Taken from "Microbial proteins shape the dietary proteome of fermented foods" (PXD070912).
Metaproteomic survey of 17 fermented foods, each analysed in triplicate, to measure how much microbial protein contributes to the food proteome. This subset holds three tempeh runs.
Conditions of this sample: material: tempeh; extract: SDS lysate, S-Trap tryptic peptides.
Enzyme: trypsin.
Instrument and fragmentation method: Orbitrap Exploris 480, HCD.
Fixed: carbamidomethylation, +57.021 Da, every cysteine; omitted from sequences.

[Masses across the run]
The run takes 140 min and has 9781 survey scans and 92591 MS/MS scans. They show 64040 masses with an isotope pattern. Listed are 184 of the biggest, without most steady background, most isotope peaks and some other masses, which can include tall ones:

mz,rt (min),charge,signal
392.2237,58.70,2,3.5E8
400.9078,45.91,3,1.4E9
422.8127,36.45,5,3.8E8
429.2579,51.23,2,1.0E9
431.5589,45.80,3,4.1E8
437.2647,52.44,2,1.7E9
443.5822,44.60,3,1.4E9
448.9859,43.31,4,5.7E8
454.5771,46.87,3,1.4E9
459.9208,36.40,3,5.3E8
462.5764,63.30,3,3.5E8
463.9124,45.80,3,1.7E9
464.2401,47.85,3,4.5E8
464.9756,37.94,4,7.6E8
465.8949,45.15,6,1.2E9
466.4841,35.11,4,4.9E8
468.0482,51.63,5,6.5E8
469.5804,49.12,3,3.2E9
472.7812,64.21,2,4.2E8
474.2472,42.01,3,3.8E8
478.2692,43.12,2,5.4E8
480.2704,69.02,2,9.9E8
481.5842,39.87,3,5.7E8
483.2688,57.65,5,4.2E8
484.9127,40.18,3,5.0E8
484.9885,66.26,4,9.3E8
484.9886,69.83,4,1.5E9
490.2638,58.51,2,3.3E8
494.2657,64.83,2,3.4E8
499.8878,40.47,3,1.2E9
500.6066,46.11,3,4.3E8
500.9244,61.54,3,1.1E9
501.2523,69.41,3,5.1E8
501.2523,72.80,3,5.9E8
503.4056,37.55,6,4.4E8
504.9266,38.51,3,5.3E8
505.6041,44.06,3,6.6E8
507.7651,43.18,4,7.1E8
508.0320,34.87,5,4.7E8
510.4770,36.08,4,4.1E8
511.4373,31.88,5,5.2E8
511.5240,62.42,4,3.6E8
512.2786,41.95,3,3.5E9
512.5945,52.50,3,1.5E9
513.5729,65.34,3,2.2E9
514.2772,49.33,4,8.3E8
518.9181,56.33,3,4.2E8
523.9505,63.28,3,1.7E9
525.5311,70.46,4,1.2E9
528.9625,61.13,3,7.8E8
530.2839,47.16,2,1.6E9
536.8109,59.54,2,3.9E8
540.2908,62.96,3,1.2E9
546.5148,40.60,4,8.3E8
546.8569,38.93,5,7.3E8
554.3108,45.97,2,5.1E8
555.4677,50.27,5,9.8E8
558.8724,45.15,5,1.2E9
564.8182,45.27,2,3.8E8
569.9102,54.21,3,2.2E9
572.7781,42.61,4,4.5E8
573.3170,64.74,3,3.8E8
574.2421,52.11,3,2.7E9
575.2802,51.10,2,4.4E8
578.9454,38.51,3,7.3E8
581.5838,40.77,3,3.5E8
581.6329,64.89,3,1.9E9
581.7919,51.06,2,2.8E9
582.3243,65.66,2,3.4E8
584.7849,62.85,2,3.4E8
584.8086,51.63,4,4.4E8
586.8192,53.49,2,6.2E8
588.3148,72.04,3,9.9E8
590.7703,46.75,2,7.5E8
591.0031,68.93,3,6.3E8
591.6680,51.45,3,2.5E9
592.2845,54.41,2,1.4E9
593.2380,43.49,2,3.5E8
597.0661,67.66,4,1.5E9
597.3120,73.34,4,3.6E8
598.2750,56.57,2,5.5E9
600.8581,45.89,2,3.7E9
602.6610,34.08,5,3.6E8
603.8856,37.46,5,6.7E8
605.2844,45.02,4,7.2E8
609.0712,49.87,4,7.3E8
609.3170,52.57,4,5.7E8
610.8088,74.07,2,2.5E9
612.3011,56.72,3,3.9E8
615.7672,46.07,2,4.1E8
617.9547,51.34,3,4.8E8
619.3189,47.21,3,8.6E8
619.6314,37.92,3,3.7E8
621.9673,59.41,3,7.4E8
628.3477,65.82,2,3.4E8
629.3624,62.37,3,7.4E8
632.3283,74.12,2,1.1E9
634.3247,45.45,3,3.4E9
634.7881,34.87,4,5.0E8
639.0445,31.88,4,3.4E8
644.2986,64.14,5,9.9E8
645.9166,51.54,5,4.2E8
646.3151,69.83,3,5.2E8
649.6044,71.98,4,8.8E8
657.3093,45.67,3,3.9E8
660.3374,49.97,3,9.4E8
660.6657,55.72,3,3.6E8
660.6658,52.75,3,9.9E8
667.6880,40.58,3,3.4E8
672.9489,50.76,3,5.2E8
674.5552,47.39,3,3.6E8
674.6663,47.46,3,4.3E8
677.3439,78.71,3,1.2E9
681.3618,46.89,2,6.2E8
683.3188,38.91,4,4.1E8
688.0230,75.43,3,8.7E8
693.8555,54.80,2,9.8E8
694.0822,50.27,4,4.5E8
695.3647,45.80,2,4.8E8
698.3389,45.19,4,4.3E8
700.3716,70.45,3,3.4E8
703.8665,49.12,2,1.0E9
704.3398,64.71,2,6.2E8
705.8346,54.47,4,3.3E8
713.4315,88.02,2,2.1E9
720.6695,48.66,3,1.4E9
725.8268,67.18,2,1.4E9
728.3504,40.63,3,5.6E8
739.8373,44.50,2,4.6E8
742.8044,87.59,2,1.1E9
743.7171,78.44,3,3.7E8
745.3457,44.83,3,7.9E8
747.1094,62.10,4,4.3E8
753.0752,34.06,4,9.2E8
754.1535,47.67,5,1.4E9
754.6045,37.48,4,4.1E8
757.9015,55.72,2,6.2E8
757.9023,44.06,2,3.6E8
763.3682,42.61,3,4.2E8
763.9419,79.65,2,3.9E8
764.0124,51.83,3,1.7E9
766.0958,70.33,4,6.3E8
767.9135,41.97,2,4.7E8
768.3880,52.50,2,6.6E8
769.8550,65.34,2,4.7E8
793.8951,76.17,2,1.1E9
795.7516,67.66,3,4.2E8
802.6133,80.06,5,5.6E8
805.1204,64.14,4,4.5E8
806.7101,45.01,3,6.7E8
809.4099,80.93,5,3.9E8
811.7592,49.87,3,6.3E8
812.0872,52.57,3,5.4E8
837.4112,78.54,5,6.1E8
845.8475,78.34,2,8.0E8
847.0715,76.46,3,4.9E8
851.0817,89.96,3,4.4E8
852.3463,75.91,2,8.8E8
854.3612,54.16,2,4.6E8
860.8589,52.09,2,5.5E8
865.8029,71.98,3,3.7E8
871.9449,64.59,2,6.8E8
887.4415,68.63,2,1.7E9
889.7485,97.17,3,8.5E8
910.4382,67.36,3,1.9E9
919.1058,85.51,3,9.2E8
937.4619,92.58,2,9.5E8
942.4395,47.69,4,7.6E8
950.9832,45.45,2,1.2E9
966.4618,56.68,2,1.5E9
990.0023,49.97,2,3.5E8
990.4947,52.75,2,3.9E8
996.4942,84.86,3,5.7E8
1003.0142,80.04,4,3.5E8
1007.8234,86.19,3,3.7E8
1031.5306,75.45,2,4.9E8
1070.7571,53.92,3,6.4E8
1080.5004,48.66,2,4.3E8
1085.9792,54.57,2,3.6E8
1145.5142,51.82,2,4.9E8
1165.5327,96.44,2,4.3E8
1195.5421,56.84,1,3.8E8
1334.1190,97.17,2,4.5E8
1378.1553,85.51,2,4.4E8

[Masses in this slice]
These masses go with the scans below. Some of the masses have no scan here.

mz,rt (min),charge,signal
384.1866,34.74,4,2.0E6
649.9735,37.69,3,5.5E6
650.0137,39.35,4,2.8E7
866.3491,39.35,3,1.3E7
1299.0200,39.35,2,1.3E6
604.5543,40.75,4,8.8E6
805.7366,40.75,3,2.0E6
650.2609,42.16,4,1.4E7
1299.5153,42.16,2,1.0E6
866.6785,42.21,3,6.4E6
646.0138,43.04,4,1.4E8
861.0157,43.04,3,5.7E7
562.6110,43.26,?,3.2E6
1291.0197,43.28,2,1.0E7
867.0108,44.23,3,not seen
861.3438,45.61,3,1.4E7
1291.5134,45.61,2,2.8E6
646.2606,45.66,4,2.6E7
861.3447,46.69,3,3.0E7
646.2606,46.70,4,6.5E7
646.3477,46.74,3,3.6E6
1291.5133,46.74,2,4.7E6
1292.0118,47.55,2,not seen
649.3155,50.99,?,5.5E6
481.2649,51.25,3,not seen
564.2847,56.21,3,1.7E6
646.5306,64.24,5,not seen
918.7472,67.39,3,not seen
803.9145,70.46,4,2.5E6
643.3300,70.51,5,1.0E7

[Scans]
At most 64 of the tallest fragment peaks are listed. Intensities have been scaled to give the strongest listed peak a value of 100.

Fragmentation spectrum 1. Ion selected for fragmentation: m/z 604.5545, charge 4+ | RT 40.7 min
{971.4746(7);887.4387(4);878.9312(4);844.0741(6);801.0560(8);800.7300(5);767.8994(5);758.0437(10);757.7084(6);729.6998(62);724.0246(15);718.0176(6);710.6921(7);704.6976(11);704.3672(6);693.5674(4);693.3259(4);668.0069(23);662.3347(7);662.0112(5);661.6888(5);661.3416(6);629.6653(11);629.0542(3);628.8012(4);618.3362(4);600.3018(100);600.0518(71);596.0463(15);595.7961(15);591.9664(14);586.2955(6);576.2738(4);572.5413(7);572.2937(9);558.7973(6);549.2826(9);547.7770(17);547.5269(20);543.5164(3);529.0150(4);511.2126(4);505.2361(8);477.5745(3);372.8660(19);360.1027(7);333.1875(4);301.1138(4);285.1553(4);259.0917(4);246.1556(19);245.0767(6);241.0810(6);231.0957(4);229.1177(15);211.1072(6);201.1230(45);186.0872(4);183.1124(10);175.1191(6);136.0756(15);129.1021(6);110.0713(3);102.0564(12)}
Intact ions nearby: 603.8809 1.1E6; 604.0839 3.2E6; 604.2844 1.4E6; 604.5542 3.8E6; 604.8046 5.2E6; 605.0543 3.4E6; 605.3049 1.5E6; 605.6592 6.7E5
Assigned peaks:
175.1191,y1 +R
246.1556,y2 +A
558.7973,y10²⁺
372.8660,y10³⁺
477.5745,y13³⁺ +AQD
549.2826,y15³⁺ +SK
591.9664,y16³⁺ +Q
629.6653,y17³⁺ +I
668.0069,y18³⁺ +D
710.6921,y19³⁺ +Q
729.6998,y20³⁺ +G
547.5269,y20⁴⁺
572.2937,y21⁴⁺ +V
229.1177,b2 +EV
878.9312,b16²⁺
724.0246,b20³⁺
211.1072,b2-H2O
511.2126,b5-H2O
102.0564,a1
201.1230,a2
600.0518,p-H2O⁴⁺
600.3018,p-NH3⁴⁺
186.0872,internal GQ
285.1553,internal VGQ
301.1138,internal GQD
547.7770,y20⁴⁺ M+1
572.5413,y21⁴⁺ M+1
Potential peptides:
* EVGQDIQSKAQDTREAAARDAR - 0.99

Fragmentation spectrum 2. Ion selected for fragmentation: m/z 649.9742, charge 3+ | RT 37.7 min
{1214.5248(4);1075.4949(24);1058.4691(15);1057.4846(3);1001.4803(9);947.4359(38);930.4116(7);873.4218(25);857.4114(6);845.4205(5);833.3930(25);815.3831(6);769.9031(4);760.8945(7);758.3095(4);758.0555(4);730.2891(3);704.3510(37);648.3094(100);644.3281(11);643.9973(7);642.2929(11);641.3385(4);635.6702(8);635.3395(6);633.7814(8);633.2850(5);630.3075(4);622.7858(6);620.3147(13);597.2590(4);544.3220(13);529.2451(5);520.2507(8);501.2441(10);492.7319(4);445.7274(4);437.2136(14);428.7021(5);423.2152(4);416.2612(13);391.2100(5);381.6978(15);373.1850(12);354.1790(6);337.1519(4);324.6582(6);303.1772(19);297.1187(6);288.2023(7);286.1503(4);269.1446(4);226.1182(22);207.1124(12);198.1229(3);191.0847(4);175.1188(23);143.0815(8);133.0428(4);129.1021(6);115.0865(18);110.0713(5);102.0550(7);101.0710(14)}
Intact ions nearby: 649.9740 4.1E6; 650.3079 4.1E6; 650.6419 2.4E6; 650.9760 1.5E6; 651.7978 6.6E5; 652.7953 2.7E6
Assigned peaks:
175.1188,y1 +R
303.1772,y2 +Q
416.2612,y3 +I
544.3220,y4 +Q
704.3510,y5 +C
833.3930,y6 +E
947.4359,y7 +N
1075.4949,y8 +Q
857.4114,y13²⁺
391.2100,b3 +SFR
520.2507,b4 +E
648.3094,b5 +Q
324.6582,b5²⁺
373.1850,b6²⁺ +P
873.4218,b7 +Q
437.2136,b7²⁺
1001.4803,b8 +Q
501.2441,b8²⁺
622.7858,b10²⁺ +NE
286.1503,y2-NH3
815.3831,y6-H2O
930.4116,y7-NH3
1057.4846,y8-H2O
1058.4691,y8-NH3
529.2451,y8-H2O²⁺
642.2929,y10-NH3²⁺
428.7021,b7-NH3²⁺
492.7319,b8-NH3²⁺
207.1124,a2
620.3147,a5
845.4205,a7
198.1229,internal QP-CO
226.1182,internal QP
354.1790,internal QPQ
597.2590,internal PQQNE
101.0710,Imm-Q
102.0550,Imm-E
133.0428,Imm-C(cam)
Potential peptides:
* SFREQPQQNECQIQR - 0.99

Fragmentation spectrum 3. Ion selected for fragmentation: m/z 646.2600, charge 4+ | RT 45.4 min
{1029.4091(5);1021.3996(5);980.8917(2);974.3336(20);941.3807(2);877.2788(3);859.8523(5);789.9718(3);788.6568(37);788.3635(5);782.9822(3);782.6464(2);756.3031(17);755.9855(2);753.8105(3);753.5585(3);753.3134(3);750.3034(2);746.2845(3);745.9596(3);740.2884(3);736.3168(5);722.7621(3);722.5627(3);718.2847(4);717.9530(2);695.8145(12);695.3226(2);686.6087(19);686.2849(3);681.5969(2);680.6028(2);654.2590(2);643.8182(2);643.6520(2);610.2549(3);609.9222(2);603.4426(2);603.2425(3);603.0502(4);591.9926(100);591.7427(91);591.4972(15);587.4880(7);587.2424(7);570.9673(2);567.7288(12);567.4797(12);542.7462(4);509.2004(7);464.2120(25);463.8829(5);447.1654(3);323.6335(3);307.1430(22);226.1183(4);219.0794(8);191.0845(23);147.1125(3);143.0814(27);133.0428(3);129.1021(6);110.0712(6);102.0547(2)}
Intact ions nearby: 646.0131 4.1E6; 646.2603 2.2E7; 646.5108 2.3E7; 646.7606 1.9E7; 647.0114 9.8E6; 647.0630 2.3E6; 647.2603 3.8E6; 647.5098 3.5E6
Assigned peaks:
147.1125,y1 +K
307.1430,y2 +C
509.2004,y4 +SD
323.6335,y5²⁺ +H
447.1654,y7²⁺ +SC
695.8145,y11²⁺
464.2120,y11³⁺
941.3807,y15²⁺
1021.3996,y16²⁺ +C
756.3031,y18³⁺ +PQ
567.4797,y18⁴⁺
788.6568,y19³⁺ +P
591.7427,y19⁴⁺
219.0794,b2 +SM
129.1021,y1-H2O
191.0845,a2
102.0547,Imm-E
110.0712,Imm-H
133.0428,Imm-C(cam)
567.7288,y18⁴⁺ M+1
591.9926,y19⁴⁺ M+1
Potential peptides:
* SMPPQCSCEDIRLN[Deamidated]SCHSDCK - 0.90

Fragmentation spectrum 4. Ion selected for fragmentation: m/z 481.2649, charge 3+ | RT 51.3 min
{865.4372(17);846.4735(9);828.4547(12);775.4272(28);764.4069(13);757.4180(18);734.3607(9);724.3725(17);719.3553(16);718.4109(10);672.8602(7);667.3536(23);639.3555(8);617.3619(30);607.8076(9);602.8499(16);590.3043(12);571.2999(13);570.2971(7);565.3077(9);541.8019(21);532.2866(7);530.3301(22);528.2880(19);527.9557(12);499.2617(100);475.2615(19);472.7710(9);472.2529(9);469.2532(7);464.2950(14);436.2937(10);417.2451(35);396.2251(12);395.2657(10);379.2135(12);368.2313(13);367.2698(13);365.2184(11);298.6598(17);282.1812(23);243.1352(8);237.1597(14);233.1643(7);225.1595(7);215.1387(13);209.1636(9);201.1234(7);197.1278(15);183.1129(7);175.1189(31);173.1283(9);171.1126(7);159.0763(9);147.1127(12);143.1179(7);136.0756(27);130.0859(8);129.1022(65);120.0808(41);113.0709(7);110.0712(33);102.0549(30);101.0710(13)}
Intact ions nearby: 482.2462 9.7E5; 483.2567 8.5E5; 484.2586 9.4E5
Assigned peaks:
175.1189,y1 +R
417.2451,y3 +LE
530.3301,y4 +I
617.3619,y5 +S
718.4109,y6 +T
775.4272,y7 +G
846.4735,y8 +A
499.2617,b5
298.6598,b6²⁺ +P
667.3536,b7 +A
724.3725,b8 +G
757.4180,y7-H2O
379.2135,y7-H2O²⁺
828.4547,y8-H2O
639.3555,a7
475.2615,p-H2O³⁺
102.0549,Imm-E
Potential peptides:
* RIDGGPAGTSILER - 0.99

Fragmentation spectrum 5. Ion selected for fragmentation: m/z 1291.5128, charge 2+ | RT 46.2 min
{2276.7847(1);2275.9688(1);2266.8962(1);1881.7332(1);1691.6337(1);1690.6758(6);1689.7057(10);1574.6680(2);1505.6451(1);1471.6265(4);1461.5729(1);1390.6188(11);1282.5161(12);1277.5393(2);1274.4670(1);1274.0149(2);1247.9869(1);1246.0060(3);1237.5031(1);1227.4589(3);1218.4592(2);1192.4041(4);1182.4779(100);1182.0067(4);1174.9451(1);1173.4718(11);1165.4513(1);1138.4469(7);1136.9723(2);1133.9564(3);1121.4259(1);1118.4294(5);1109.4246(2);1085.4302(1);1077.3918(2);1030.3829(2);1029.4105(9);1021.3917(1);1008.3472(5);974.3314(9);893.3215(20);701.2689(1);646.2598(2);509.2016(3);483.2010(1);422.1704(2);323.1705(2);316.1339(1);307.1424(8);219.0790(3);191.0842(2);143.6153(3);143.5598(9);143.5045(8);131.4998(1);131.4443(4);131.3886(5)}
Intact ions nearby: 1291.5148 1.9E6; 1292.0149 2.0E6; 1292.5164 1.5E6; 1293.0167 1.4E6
Same neutral mass as scan 3, in a different charge state. Recurring here: scan 3's b2, y2, y4 and y16²⁺.
Assigned peaks:
307.1424,y2 +CK
422.1704,y3 +D
509.2016,y4 +S
646.2598,y5 +H
893.3215,y7 +SC
1008.3472,y8 +N[Deamidated]
1121.4259,y9 +L
1277.5393,y10 +R
1390.6188,y11 +I
1505.6451,y12 +D
1881.7332,y15 +SCE
1021.3917,y16²⁺ +C
1085.4302,y17²⁺ +Q
2266.8962,y18 +P
1133.9564,y18²⁺
1182.4779,y19²⁺ +P
1247.9869,y20²⁺ +M
219.0790,b2 +SM
316.1339,b3 +P
701.2689,b6 +PQC
1077.3918,b9 +SCE
1192.4041,b10 +D
1461.5729,b12 +IR
1574.6680,b13 +L
1689.7057,b14 +N[Deamidated]
1138.4469,b19²⁺
1218.4592,b20²⁺ +C
1173.4718,y19-H2O²⁺
191.0842,a2
1282.5161,p-H2O²⁺
323.1705,internal PPQ
483.2010,internal PPQC
Potential peptides:
* SMPPQCSCEDIRLN[Deamidated]SCHSDCK - 0.99

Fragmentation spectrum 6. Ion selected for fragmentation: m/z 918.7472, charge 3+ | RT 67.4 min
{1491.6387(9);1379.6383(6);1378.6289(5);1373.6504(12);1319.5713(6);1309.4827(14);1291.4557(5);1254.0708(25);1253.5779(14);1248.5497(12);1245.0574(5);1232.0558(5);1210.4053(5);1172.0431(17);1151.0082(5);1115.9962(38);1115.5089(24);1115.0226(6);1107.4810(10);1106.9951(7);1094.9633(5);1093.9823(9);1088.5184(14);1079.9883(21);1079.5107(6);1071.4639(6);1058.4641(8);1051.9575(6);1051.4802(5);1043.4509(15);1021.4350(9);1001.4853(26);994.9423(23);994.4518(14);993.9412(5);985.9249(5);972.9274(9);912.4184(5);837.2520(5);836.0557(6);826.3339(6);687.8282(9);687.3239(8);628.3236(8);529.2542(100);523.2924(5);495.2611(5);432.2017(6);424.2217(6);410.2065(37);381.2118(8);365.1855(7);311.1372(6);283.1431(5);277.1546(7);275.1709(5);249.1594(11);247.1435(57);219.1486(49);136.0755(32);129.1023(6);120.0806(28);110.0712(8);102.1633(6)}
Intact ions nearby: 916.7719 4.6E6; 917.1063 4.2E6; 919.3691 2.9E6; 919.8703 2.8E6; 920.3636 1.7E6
Assigned peaks:
432.2017,y3 +PCR
529.2542,y4 +P
628.3236,y5 +V
1001.4853,y8 +PFE
1088.5184,y9 +S
1248.5497,y10 +C
424.2217,b7²⁺
495.2611,b9²⁺ +AA
120.0806,Imm-F
Potential peptides:
* MFPTKIEAADCNGACSPFEVPPCR - 0.90

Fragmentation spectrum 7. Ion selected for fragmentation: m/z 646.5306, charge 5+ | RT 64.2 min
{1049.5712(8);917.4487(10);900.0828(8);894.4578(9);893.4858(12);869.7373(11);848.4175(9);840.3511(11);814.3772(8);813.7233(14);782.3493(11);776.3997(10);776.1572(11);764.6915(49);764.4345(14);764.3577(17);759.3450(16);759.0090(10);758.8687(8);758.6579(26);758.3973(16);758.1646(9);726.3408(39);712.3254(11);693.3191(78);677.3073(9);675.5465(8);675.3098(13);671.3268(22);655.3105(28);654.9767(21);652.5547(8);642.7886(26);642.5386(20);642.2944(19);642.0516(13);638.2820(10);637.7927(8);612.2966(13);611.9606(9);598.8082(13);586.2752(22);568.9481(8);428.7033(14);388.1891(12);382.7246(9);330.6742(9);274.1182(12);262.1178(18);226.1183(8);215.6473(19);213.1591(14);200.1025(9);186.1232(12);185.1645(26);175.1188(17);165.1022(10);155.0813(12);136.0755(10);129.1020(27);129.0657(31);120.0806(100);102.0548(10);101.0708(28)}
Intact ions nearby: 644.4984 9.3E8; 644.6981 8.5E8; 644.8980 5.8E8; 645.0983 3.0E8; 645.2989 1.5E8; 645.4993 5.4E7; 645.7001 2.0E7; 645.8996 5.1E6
Assigned peaks:
175.1188,y1 +R
764.4345,y6
382.7246,y6²⁺
893.4858,y7 +E
1049.5712,y9 +GV
598.8082,y10²⁺ +M[Oxidation]
129.0657,b2 +GA
200.1025,b3 +A
759.3450,b9-H2O
101.0708,a2
226.1183,internal APG
262.1178,internal FGG
102.0548,Imm-E
120.0806,Imm-F
Potential peptides:
* GAAPGHANTLGRPGVNFGGTTVM[Oxidation]GVEPLHELR - 0.60

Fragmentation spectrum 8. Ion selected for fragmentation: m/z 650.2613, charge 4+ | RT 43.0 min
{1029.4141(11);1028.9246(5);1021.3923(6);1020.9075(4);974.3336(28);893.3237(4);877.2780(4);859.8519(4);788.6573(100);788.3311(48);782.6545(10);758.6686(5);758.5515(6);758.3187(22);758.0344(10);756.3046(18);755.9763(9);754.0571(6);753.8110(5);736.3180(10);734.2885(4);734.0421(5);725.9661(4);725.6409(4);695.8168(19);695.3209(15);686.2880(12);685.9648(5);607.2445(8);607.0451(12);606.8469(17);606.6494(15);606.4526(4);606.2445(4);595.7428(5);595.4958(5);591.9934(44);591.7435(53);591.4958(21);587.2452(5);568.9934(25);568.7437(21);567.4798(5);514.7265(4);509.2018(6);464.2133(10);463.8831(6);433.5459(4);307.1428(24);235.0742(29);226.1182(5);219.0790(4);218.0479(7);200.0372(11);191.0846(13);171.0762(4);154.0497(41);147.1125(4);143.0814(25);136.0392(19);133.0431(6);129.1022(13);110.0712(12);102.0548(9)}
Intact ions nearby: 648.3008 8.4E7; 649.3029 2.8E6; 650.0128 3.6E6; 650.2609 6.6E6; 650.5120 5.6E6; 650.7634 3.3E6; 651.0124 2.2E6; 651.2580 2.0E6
Assigned peaks:
147.1125,y1 +K
307.1428,y2 +C
509.2018,y4 +SD
893.3237,y7 +SCH
695.3209,y11²⁺
463.8831,y11³⁺
1020.9075,y16²⁺
755.9763,y18³⁺ +PQ
788.3311,y19³⁺ +P
591.4958,y19⁴⁺
235.0742,b2 +SM[Oxidation]
725.9661,b18³⁺
129.1022,y1-H2O
171.0762,b2-CH4SO
102.0548,Imm-E
110.0712,Imm-H
133.0431,Imm-C(cam)
464.2133,y11³⁺ M+1
591.7435,y19⁴⁺ M+1
591.9934,y19⁴⁺ M+2
695.8168,y11²⁺ M+1
756.3046,y18³⁺ M+1
Potential peptides:
* SM[Oxidation]PPQCSCEDIRLNSCHSDCK as its M+1 isotope - 0.60
* SM[Oxidation]PPQCSCEDIRLN[Deamidated]SCHSDCK - 0.15
* SM[Oxidation]PPQ[Deamidated]CSCEDIRLNSCHSDCK - 0.05

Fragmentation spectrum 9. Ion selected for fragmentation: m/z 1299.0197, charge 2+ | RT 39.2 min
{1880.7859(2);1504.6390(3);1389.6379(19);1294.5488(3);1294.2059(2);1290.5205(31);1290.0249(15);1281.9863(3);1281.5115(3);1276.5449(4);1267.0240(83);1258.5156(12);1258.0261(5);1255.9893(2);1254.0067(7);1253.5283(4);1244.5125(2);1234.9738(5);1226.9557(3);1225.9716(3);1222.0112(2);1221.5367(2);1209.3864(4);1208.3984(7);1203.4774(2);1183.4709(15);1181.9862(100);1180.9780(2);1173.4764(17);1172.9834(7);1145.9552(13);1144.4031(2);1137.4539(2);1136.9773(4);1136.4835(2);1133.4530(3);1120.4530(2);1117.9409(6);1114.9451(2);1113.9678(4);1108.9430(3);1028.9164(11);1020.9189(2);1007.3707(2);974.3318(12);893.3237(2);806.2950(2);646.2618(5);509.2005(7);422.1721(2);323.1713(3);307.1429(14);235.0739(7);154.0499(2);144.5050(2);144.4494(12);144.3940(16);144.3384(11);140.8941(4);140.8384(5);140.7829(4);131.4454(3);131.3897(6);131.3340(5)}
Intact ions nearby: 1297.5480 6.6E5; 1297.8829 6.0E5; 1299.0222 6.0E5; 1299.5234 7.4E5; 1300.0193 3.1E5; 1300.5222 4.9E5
Compared with scan 5, the neutral mass is about 15.01 Da heavier. The peaks in common include that scan's y2, y3, y4, y5 and y7. Shifted by that mass, divided by the ion's charge: scan 5's b19²⁺ to 1145.9552, b20²⁺ to 1225.9716.
Assigned peaks:
307.1429,y2 +CK
422.1721,y3 +D
509.2005,y4 +S
646.2618,y5 +H
806.2950,y6 +C
893.3237,y7 +S
1007.3707,y8 +N
1120.4530,y9 +L
1276.5449,y10 +R
1389.6379,y11 +I
1504.6390,y12 +D
1880.7859,y15 +SCE
1020.9189,y16²⁺ +C
1133.4530,y18²⁺ +PQ
1181.9862,y19²⁺ +P
235.0739,b2 +SM[Oxidation]
1208.3984,b10
1145.9552,b19²⁺
1225.9716,b20²⁺ +C
1172.9834,y19-H2O²⁺
1173.4764,y19-NH3²⁺
1144.4031,b10-CH4SO
1137.4539,b19-NH3²⁺
1267.0240,p-CH4SO²⁺
1290.0249,p-H2O²⁺
1290.5205,p-NH3²⁺
323.1713,internal PPQ
Potential peptides:
* SM[Oxidation]PPQCSCEDIRLNSCHSDCK - 0.99

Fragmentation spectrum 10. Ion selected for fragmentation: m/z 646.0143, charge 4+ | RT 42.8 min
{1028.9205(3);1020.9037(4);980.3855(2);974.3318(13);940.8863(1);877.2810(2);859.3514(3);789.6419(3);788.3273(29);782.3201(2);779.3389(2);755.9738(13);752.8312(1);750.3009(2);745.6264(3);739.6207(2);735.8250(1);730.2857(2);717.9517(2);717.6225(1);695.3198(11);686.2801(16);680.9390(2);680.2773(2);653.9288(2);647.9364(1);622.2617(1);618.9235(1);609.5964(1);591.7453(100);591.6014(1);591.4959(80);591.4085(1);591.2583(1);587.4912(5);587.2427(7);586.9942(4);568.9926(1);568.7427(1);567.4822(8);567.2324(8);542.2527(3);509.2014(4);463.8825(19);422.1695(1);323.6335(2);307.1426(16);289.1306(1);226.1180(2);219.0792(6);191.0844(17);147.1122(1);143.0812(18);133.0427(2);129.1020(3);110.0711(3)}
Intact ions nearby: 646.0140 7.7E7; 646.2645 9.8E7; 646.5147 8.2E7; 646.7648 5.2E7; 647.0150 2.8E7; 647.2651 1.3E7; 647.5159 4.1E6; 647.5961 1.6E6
Relative to scan 3, this peptide measures about 0.98 Da lighter. Recurring here: scan 3's b2, y1, y2, y4 and y5²⁺. Moved by the same mass, divided by the ion's charge: scan 3's y11²⁺ to 695.3198, y11³⁺ to 463.8825, y15²⁺ to 940.8863, y16²⁺ to 1020.9037, y18³⁺ to 755.9738.
Assigned peaks:
147.1122,y1 +K
307.1426,y2 +C
422.1695,y3 +D
509.2014,y4 +S
323.6335,y5²⁺ +H
695.3198,y11²⁺
463.8825,y11³⁺
752.8312,y12²⁺ +D
940.8863,y15²⁺ +SCE
1020.9037,y16²⁺ +C
680.9390,y16³⁺
755.9738,y18³⁺ +PQ
567.2324,y18⁴⁺
788.3273,y19³⁺ +P
591.4959,y19⁴⁺
219.0792,b2 +SM
129.1020,y1-H2O
289.1306,y2-H2O
191.0844,a2
110.0711,Imm-H
133.0427,Imm-C(cam)
567.4822,y18⁴⁺ M+1
591.7453,y19⁴⁺ M+1
Potential peptides:
* SMPPQCSCEDIRLNSCHSDCK - 0.99

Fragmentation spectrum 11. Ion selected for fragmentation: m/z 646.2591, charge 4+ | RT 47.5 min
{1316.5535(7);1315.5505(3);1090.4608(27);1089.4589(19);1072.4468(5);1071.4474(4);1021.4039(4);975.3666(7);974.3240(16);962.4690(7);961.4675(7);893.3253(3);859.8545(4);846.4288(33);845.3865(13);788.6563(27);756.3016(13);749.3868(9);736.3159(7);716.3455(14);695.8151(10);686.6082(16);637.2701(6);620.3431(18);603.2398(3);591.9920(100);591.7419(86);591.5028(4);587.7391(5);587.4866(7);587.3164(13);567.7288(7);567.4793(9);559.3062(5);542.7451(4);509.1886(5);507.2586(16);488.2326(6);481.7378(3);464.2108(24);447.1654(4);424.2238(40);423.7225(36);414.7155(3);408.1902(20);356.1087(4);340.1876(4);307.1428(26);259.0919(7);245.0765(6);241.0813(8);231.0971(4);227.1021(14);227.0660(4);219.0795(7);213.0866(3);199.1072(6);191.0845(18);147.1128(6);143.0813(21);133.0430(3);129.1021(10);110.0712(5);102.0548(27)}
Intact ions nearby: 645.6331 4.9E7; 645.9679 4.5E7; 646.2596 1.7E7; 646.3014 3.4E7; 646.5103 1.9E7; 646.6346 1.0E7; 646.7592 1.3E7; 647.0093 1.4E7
Assigned peaks:
147.1128,y1 +K
307.1428,y2 +C
893.3253,y7
447.1654,y7²⁺
695.8151,y11²⁺
464.2108,y11³⁺
1021.4039,y16²⁺
756.3016,y18³⁺ +PQ
567.4793,y18⁴⁺
788.6563,y19³⁺ +P
591.7419,y19⁴⁺
219.0795,b2 +SM
129.1021,y1-H2O
191.0845,a2
102.0548,Imm-E
110.0712,Imm-H
133.0430,Imm-C(cam)
567.7288,y18⁴⁺ M+1
591.9920,y19⁴⁺ M+1
Potential peptides:
* SMPPQCSCEDIRLN[Deamidated]SCHSDCK - 0.40

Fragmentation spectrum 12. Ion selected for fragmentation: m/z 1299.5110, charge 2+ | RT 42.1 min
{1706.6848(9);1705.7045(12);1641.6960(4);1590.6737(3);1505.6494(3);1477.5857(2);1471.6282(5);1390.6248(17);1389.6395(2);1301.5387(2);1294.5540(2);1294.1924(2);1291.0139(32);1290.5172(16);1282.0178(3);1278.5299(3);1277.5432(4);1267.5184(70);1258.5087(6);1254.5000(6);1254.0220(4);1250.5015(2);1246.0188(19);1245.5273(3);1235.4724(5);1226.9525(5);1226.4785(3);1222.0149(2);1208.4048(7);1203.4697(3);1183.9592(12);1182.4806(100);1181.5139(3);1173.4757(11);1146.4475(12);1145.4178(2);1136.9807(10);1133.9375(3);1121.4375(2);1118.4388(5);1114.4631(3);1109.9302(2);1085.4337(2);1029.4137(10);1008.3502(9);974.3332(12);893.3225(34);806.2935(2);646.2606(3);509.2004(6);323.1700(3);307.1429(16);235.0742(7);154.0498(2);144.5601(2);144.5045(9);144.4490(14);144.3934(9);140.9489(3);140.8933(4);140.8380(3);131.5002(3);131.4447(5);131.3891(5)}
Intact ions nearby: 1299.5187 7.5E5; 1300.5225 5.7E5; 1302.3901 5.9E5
Against scan 9, the neutral mass is about 0.98 Da heavier. The peaks in common include that scan's b2, b10, y2, y4, y5, y6 and y7. Shifted by that mass, divided by the ion's charge: scan 9's b19²⁺ to 1146.4475, b20²⁺ to 1226.4785, y8 to 1008.3502, y9 to 1121.4375, y10 to 1277.5432.
Assigned peaks:
307.1429,y2 +CK
509.2004,y4 +SD
646.2606,y5 +H
806.2935,y6 +C
893.3225,y7 +S
1008.3502,y8 +N[Deamidated]
1121.4375,y9 +L
1277.5432,y10 +R
1390.6248,y11 +I
1505.6494,y12 +D
1085.4337,y17²⁺
1133.9375,y18²⁺ +P
1182.4806,y19²⁺ +P
235.0742,b2 +SM[Oxidation]
1208.4048,b10
1477.5857,b12 +IR
1590.6737,b13 +L
1705.7045,b14 +N[Deamidated]
1146.4475,b19²⁺
1226.4785,b20²⁺ +C
1173.4757,y19-H2O²⁺
1641.6960,b14-CH4SO
1267.5184,p-CH4SO²⁺
1290.5172,p-H2O²⁺
1291.0139,p-NH3²⁺
323.1700,internal PPQ
Potential peptides:
* SM[Oxidation]PPQCSCEDIRLN[Deamidated]SCHSDCK - 0.99

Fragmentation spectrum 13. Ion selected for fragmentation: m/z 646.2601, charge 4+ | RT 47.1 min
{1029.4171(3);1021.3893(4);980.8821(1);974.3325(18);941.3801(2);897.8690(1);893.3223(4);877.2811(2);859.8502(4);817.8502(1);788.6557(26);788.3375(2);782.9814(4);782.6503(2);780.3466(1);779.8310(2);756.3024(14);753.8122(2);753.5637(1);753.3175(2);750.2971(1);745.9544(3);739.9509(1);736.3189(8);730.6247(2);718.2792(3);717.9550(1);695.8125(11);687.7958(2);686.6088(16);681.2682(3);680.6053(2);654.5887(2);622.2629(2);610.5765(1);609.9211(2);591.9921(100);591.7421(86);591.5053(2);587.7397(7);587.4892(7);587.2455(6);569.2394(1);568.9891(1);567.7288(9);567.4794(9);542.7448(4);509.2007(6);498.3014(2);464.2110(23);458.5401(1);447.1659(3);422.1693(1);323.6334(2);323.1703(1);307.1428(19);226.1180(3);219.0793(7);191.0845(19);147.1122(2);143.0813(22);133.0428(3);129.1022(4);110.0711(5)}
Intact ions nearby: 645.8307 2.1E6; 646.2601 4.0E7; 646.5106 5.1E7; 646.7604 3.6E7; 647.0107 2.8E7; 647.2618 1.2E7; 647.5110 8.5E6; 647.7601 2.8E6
The same neutral mass as scan 5, in a different charge state. The peaks in common include that scan's b2, y2, y3, y4, y7 and y16²⁺.
Assigned peaks:
147.1122,y1 +K
307.1428,y2 +C
422.1693,y3 +D
509.2007,y4 +S
323.6334,y5²⁺ +H
893.3223,y7 +SC
447.1659,y7²⁺
695.8125,y11²⁺
464.2110,y11³⁺
753.3175,y12²⁺ +D
817.8502,y13²⁺ +E
897.8690,y14²⁺ +C
941.3801,y15²⁺ +S
1021.3893,y16²⁺ +C
681.2682,y16³⁺
756.3024,y18³⁺ +PQ
567.4794,y18⁴⁺
788.6557,y19³⁺ +P
591.7421,y19⁴⁺
219.0793,b2 +SM
129.1022,y1-H2O
191.0845,a2
323.1703,internal PPQ
498.3014,internal DIRL
110.0711,Imm-H
133.0428,Imm-C(cam)
567.7288,y18⁴⁺ M+1
591.9921,y19⁴⁺ M+1
753.8122,y12²⁺ M+1
Potential peptides:
* SMPPQCSCEDIRLN[Deamidated]SCHSDCK - 0.95

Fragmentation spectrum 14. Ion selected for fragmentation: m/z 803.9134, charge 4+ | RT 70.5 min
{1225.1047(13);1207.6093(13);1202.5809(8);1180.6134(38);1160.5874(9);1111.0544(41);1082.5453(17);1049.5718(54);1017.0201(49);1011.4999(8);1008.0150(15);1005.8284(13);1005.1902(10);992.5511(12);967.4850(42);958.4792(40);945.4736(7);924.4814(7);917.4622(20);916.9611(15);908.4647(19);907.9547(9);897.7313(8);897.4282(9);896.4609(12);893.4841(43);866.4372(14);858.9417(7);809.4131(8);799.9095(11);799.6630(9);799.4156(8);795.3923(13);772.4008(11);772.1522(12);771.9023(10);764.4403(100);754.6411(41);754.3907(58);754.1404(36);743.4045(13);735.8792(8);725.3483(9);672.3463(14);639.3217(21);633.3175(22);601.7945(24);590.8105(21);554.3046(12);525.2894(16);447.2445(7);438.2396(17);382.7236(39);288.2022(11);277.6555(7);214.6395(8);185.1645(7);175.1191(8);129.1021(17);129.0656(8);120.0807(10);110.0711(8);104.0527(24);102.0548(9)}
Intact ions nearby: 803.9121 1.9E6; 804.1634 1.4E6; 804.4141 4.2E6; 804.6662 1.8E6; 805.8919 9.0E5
Assigned peaks:
175.1191,y1 +R
288.2022,y2 +L
554.3046,y4 +HE
277.6555,y4²⁺
764.4403,y6 +PL
382.7236,y6²⁺
893.4841,y7 +E
447.2445,y7²⁺
992.5511,y8 +V
1049.5718,y9 +G
525.2894,y9²⁺
1180.6134,y10 +M
590.8105,y10²⁺
1005.1902,y29³⁺
754.1404,y29⁴⁺
771.9023,y30⁴⁺ +A
129.0656,b2 +GA
735.8792,b16²⁺
809.4131,b17²⁺ +F
866.4372,b19²⁺ +GG
916.9611,b20²⁺ +T
967.4850,b21²⁺ +T
1017.0201,b22²⁺ +V
1082.5453,b23²⁺ +M
1111.0544,b24²⁺ +G
1160.5874,b25²⁺ +V
1225.1047,b26²⁺ +E
438.2396,y7-H2O²⁺
907.9547,b20-H2O²⁺
958.4792,b21-H2O²⁺
1008.0150,b22-H2O²⁺
799.4156,p-H2O⁴⁺
799.6630,p-NH3⁴⁺
102.0548,Imm-E
104.0527,Imm-M
110.0711,Imm-H
120.0807,Imm-F
754.3907,y29⁴⁺ M+1
754.6411,y29⁴⁺ M+2
772.1522,y30⁴⁺ M+1
772.4008,y30⁴⁺ M+2
799.9095,p-NH3⁴⁺ M+1
917.4622,b20²⁺ M+1
Potential peptides:
* GAAPGHANTLGRPGVNFGGTTVMGVEPLHELR - 0.90

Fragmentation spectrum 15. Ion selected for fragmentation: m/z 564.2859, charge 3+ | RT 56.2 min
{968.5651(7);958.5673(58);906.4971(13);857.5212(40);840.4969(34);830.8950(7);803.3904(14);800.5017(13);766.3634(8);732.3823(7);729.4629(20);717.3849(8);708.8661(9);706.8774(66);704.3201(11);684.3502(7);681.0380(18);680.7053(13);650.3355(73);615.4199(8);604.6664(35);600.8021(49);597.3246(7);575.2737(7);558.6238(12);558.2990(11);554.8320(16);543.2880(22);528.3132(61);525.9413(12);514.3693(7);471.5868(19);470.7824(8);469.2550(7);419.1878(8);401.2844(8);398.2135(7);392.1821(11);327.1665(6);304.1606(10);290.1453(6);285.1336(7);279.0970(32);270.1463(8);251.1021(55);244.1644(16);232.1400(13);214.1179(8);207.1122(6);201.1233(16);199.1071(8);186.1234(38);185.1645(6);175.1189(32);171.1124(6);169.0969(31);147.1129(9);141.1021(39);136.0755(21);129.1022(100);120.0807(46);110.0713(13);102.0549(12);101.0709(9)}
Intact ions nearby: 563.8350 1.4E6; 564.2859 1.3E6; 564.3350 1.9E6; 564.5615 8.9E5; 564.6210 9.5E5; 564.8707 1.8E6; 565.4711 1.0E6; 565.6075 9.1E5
Assigned peaks:
175.1189,y1 +R
290.1453,y2 +D
419.1878,y3 +E
543.2880,y9²⁺
600.8021,y10²⁺ +D
650.3355,y11²⁺ +V
706.8774,y12²⁺ +L
471.5868,y12³⁺
525.9413,y13³⁺ +Y
279.0970,b2 +DY
392.1821,b3 +L
251.1021,a2
102.0549,Imm-E
136.0755,Imm-Y
Potential peptides:
* DYLVDKLRPGDEDR - 0.99

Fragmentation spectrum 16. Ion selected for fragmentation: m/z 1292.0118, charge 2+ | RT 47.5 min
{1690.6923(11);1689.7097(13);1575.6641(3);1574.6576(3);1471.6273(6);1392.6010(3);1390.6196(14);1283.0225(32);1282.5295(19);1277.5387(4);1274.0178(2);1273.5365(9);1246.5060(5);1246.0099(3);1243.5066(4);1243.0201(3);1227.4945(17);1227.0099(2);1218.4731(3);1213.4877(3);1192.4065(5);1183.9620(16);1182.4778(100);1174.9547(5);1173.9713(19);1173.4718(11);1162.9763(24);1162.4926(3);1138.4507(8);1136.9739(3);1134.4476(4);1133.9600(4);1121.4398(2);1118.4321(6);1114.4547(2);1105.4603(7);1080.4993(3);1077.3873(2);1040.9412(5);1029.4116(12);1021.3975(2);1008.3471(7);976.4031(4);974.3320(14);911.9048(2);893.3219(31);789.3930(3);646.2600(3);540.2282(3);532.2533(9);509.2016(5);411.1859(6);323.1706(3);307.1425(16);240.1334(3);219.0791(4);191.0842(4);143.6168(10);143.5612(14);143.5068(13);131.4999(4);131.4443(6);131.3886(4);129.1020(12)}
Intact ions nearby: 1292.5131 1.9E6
Assigned peaks:
307.1425,y2 +CK
509.2016,y4 +SD
646.2600,y5 +H
893.3219,y7 +SC
1008.3471,y8 +N[Deamidated]
1121.4398,y9 +L
1277.5387,y10 +R
1390.6196,y11 +I
1021.3975,y16²⁺
1133.9600,y18²⁺ +PQ
1182.4778,y19²⁺ +P
219.0791,b2 +SM
1077.3873,b9
1192.4065,b10 +D
1574.6576,b13 +IRL
1689.7097,b14 +N[Deamidated]
1138.4507,b19²⁺
1218.4731,b20²⁺ +C
129.1020,y1-H2O
1173.4718,y19-H2O²⁺
1173.9713,y19-NH3²⁺
191.0842,a2
1282.5295,p-H2O²⁺
1283.0225,p-NH3²⁺
323.1706,internal PPQ
1575.6641,b13 M+1
Potential peptides:
* SMPPQCSCEDIRLN[Deamidated]SCHSDCK as its M+1 isotope - 0.90

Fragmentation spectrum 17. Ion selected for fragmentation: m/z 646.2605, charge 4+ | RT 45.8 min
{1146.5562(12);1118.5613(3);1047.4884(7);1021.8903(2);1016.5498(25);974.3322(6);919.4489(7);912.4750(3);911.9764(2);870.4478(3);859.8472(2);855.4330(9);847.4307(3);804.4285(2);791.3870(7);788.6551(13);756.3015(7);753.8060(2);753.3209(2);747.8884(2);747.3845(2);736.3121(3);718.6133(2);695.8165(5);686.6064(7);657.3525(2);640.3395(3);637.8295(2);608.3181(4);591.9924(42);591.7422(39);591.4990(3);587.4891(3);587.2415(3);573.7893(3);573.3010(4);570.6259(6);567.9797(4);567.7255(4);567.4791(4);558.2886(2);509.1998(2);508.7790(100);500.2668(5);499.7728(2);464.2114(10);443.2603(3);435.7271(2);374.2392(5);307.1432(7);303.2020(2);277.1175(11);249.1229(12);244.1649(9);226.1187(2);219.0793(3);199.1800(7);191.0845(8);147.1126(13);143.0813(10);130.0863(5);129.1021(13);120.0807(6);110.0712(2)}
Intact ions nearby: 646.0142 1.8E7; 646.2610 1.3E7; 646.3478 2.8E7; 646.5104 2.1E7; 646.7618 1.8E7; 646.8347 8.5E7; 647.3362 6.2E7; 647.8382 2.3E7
Assigned peaks:
147.1126,y1 +K
307.1432,y2 +C
509.1998,y4 +SD
695.8165,y11²⁺
464.2114,y11³⁺
753.3209,y12²⁺ +D
756.3015,y18³⁺
567.4791,y18⁴⁺
788.6551,y19³⁺ +P
591.7422,y19⁴⁺
219.0793,b2 +SM
129.1021,y1-H2O
130.0863,y1-NH3
191.0845,a2
110.0712,Imm-H
567.7255,y18⁴⁺ M+1
567.9797,y18⁴⁺ M+2
591.9924,y19⁴⁺ M+1
Potential peptides:
* SMPPQCSCEDIRLN[Deamidated]SCHSDCK - 0.40

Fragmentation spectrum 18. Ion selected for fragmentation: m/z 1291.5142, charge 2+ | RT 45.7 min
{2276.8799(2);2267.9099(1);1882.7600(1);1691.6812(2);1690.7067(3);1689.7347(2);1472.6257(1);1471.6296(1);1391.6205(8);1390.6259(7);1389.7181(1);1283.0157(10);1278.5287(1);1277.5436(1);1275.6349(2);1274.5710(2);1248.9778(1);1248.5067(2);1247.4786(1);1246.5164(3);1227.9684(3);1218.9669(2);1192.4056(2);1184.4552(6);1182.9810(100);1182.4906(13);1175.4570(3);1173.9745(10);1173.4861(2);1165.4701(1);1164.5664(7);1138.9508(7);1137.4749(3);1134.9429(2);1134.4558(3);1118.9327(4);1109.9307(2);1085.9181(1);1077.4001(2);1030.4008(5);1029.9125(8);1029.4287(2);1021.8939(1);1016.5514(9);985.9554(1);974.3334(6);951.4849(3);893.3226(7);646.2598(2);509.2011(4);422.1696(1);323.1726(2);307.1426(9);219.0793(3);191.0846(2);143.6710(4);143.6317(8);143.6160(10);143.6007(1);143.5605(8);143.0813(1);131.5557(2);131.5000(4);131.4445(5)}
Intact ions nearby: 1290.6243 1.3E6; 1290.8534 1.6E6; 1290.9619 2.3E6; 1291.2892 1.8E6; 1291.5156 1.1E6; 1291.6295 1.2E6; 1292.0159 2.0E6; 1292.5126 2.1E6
The same neutral mass as scan 13, in a different charge state. Shared peaks include that scan's b2, y2, y3, y4 and y7.
Assigned peaks:
307.1426,y2 +CK
422.1696,y3 +D
509.2011,y4 +S
646.2598,y5 +H
893.3226,y7 +SC
1277.5436,y10 +RLN[Deamidated]
1390.6259,y11 +I
219.0793,b2 +SM
1192.4056,b10
191.0846,a2
323.1726,internal PPQ
1391.6205,y11 M+1
Potential peptides:
* SMPPQCSCEDIRLN[Deamidated]SCHSDCK - 0.85

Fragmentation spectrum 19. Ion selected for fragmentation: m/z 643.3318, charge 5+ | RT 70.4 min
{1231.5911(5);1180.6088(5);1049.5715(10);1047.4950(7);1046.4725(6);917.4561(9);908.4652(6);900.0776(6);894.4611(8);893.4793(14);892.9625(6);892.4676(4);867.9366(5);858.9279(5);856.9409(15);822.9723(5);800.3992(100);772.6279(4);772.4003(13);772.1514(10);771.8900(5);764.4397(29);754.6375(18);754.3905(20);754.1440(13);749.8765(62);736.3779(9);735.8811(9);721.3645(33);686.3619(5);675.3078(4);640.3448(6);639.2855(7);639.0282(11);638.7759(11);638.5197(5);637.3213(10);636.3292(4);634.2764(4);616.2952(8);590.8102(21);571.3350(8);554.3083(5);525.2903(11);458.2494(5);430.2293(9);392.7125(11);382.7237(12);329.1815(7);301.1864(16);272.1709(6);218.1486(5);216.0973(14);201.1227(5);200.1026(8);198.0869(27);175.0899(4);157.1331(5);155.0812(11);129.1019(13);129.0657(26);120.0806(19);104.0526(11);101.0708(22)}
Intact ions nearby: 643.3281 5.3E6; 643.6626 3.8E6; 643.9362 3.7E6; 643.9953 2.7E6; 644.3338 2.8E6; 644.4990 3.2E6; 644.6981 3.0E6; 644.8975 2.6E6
Same neutral mass as scan 14, at another charge and at about the same time. Shared peaks include that scan's y4, y6, y6²⁺, y7, y9, y9²⁺, y10 and y10²⁺.
Assigned peaks:
554.3083,y4
764.4397,y6 +PL
382.7237,y6²⁺
893.4793,y7 +E
1049.5715,y9 +GV
525.2903,y9²⁺
1180.6088,y10 +M
590.8102,y10²⁺
640.3448,y11²⁺ +V
129.0657,b2 +GA
200.1026,b3 +A
735.8811,b16²⁺
101.0708,a2
104.0526,Imm-M
120.0806,Imm-F
736.3779,b16²⁺ M+1
Potential peptides:
* GAAPGHANTLGRPGVNFGGTTVMGVEPLHELR - 0.90
Probable second peptide in the scan: GSAITGPIGKECADLWPR, 3+, precursor 643.33. Ions: b3 216.0973, y2 272.1709, b4 329.1815, b5 430.2293, y3 458.2494, y4 571.3350, y5 686.3619, y8 1046.4725, y10 1231.5911

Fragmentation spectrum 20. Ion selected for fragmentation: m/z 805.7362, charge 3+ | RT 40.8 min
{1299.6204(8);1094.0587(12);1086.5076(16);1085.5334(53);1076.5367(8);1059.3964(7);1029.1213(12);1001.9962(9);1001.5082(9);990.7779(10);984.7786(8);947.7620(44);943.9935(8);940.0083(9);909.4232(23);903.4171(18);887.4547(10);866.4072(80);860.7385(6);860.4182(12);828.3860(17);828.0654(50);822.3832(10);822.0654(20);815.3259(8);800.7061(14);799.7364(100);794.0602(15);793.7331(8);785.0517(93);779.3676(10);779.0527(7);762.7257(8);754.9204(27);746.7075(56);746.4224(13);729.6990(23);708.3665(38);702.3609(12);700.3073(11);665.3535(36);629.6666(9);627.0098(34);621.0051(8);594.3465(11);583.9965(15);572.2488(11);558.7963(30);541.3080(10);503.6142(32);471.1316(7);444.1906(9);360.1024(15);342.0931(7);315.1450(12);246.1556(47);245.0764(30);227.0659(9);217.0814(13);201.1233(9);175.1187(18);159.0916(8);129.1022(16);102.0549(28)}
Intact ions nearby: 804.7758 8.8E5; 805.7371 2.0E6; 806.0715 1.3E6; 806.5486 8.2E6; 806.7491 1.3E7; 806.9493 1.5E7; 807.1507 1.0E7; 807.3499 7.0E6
The same neutral mass as scan 1, at another charge and at about the same time. The peaks in common include that scan's y1, y2, y10²⁺ and y20³⁺.
Assigned peaks:
175.1187,y1 +R
246.1556,y2 +A
558.7963,y10²⁺
887.4547,y16²⁺
943.9935,y17²⁺ +I
1001.5082,y18²⁺ +D
1094.0587,y20²⁺ +GQ
729.6990,y20³⁺
762.7257,y21³⁺ +V
1299.6204,b12
1085.5334,b20²⁺
1076.5367,b20-H2O²⁺
102.0549,a1
201.1233,a2
799.7364,p-H2O³⁺
Potential peptides:
* EVGQDIQSKAQDTREAAARDAR - 0.90
Probable second peptide in the scan: WQEQQDEDEDEDEDDEDEQIPSHPPRRPSHGKR, 5+, precursor 806.55. Ions: b2 315.1450, b3 444.1906, b4 572.2488, b5 700.3073, b8 1059.3964

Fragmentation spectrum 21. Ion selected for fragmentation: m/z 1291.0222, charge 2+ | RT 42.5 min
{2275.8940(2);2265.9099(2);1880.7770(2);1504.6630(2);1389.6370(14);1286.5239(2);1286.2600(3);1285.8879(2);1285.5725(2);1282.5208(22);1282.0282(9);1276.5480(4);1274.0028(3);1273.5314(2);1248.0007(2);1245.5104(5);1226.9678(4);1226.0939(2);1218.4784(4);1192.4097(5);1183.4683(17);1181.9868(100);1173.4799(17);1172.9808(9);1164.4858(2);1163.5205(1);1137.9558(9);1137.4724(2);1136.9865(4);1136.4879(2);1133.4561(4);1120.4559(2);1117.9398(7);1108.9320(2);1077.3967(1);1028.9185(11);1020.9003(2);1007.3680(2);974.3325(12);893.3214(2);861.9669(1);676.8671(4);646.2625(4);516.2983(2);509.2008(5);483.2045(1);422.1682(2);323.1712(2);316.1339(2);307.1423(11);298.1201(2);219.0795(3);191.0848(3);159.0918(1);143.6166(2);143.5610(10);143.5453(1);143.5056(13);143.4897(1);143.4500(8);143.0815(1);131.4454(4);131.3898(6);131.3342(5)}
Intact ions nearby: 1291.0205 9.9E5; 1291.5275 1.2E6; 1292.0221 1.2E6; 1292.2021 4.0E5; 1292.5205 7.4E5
Same neutral mass as scan 10, at another charge and at about the same time. Shared peaks include scan 10's b2, y2, y3, y4 and y16²⁺.
Assigned peaks:
307.1423,y2 +CK
422.1682,y3 +D
509.2008,y4 +S
646.2625,y5 +H
893.3214,y7 +SC
1007.3680,y8 +N
1120.4559,y9 +L
1276.5480,y10 +R
1389.6370,y11 +I
1504.6630,y12 +D
1880.7770,y15 +SCE
1020.9003,y16²⁺ +C
2265.9099,y18 +PQ
1133.4561,y18²⁺
1181.9868,y19²⁺ +P
219.0795,b2 +SM
316.1339,b3 +P
1077.3967,b9
1192.4097,b10 +D
1137.9558,b19²⁺
1172.9808,y19-H2O²⁺
1173.4799,y19-NH3²⁺
298.1201,b3-H2O
191.0848,a2
1282.0282,p-H2O²⁺
1282.5208,p-NH3²⁺
323.1712,internal PPQ
483.2045,internal PPQC
Potential peptides:
* SMPPQCSCEDIRLNSCHSDCK - 0.99

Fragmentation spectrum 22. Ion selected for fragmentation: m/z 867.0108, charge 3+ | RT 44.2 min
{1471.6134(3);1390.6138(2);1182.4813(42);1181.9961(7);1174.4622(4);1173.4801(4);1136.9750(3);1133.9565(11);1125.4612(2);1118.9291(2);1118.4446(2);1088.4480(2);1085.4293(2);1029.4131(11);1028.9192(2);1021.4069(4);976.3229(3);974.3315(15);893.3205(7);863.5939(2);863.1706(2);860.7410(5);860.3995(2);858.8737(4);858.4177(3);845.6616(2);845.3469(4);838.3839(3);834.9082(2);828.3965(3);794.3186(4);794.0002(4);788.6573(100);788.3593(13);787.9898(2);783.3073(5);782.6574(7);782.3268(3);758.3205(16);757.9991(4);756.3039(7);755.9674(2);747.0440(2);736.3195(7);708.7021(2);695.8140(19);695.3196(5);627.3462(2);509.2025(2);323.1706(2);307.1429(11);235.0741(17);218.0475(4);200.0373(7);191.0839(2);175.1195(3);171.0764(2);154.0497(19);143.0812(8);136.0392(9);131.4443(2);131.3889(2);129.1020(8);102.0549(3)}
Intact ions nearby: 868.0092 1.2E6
Assigned peaks:
307.1429,y2 +CK
509.2025,y4 +SD
893.3205,y7 +SCH
1390.6138,y11
695.8140,y11²⁺
1021.4069,y16²⁺
1085.4293,y17²⁺ +Q
1133.9565,y18²⁺ +P
756.3039,y18³⁺
1182.4813,y19²⁺ +P
788.6573,y19³⁺
235.0741,b2 +SM[Oxidation]
129.1020,y1-H2O
1173.4801,y19-H2O²⁺
171.0764,b2-CH4SO
845.3469,p-CH4SO³⁺
323.1706,internal PPQ
102.0549,Imm-E
Potential peptides:
* SM[Oxidation]PPQCSCEDIRLN[Deamidated]SCHSDCK as its M+1 isotope - 0.75

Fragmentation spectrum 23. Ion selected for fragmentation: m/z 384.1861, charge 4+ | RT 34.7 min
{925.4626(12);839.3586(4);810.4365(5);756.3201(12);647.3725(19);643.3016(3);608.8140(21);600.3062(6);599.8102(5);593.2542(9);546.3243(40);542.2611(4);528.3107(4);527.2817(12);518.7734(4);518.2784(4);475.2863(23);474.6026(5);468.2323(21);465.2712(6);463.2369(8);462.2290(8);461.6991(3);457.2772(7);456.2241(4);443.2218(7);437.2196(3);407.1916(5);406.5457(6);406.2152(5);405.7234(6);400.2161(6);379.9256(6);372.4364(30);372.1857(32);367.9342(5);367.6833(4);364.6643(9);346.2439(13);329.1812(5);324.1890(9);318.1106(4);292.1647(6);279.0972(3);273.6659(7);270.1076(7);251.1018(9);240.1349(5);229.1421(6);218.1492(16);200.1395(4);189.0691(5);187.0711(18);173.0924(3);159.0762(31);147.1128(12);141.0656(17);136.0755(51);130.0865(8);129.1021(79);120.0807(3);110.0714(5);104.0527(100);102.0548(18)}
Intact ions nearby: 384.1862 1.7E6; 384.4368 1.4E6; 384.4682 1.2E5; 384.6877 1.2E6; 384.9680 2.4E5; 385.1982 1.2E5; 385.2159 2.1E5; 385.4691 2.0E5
Assigned peaks:
147.1128,y1 +K
218.1492,y2 +A
346.2439,y3 +K
475.2863,y4 +E
546.3243,y5 +A
273.6659,y5²⁺
647.3725,y6 +T
324.1890,y6²⁺
810.4365,y7 +Y
405.7234,y7²⁺
925.4626,y8 +D
463.2369,y8²⁺
527.2817,y9²⁺ +K
608.8140,y10²⁺ +Y
406.2152,y10³⁺
468.2323,y12³⁺ +GE
189.0691,b2 +MG
318.1106,b3 +E
129.1021,y1-H2O
130.0865,y1-NH3
200.1395,y2-H2O
457.2772,y4-H2O
229.1421,y4-H2O²⁺
528.3107,y5-H2O
518.2784,y9-H2O²⁺
518.7734,y9-NH3²⁺
599.8102,y10-H2O²⁺
600.3062,y10-NH3²⁺
379.9256,p-NH3⁴⁺
159.0762,internal GE-CO
173.0924,internal TA
187.0711,internal GE
251.1018,internal DY-CO
279.0972,internal DY
292.1647,internal YK
329.1812,internal AEK
400.2161,internal AEKA
407.1916,internal YKD
102.0548,Imm-E
104.0527,Imm-M
136.0755,Imm-Y
406.5457,y10³⁺ M+1
Potential peptides:
* MGEYKDYTAEKAK - 0.99

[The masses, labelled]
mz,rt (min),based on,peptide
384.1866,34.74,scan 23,MGEYKDYTAEKAK
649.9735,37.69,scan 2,SFREQPQQNECQIQR
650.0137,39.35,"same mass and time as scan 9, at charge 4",SM[Oxidation]PPQCSCEDIRLNSCHSDCK
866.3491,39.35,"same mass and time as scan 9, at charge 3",SM[Oxidation]PPQCSCEDIRLNSCHSDCK
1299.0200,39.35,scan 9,SM[Oxidation]PPQCSCEDIRLNSCHSDCK
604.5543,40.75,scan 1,EVGQDIQSKAQDTREAAARDAR
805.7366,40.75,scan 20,EVGQDIQSKAQDTREAAARDAR
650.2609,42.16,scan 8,SM[Oxidation]PPQCSCEDIRLNSCHSDCK as its M+1 isotope (modification uncertain)
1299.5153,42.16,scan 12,SM[Oxidation]PPQCSCEDIRLN[Deamidated]SCHSDCK
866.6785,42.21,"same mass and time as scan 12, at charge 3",SM[Oxidation]PPQCSCEDIRLN[Deamidated]SCHSDCK
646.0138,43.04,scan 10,SMPPQCSCEDIRLNSCHSDCK
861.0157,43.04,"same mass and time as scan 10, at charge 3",SMPPQCSCEDIRLNSCHSDCK
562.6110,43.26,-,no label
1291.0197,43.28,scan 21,SMPPQCSCEDIRLNSCHSDCK
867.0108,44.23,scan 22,SM[Oxidation]PPQCSCEDIRLN[Deamidated]SCHSDCK as its M+1 isotope (uncertain)
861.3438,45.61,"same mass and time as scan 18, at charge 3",SMPPQCSCEDIRLN[Deamidated]SCHSDCK
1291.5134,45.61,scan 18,SMPPQCSCEDIRLN[Deamidated]SCHSDCK
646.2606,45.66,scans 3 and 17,SMPPQCSCEDIRLN[Deamidated]SCHSDCK
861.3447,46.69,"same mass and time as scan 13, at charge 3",SMPPQCSCEDIRLN[Deamidated]SCHSDCK
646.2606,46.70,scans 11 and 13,SMPPQCSCEDIRLN[Deamidated]SCHSDCK
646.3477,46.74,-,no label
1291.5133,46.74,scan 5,SMPPQCSCEDIRLN[Deamidated]SCHSDCK
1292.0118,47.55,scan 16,SMPPQCSCEDIRLN[Deamidated]SCHSDCK as its M+1 isotope
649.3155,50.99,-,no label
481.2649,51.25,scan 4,RIDGGPAGTSILER
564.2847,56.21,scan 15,DYLVDKLRPGDEDR
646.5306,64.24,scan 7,GAAPGHANTLGRPGVNFGGTTVM[Oxidation]GVEPLHELR (uncertain)
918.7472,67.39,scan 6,MFPTKIEAADCNGACSPFEVPPCR
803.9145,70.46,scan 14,GAAPGHANTLGRPGVNFGGTTVMGVEPLHELR
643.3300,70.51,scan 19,GAAPGHANTLGRPGVNFGGTTVMGVEPLHELR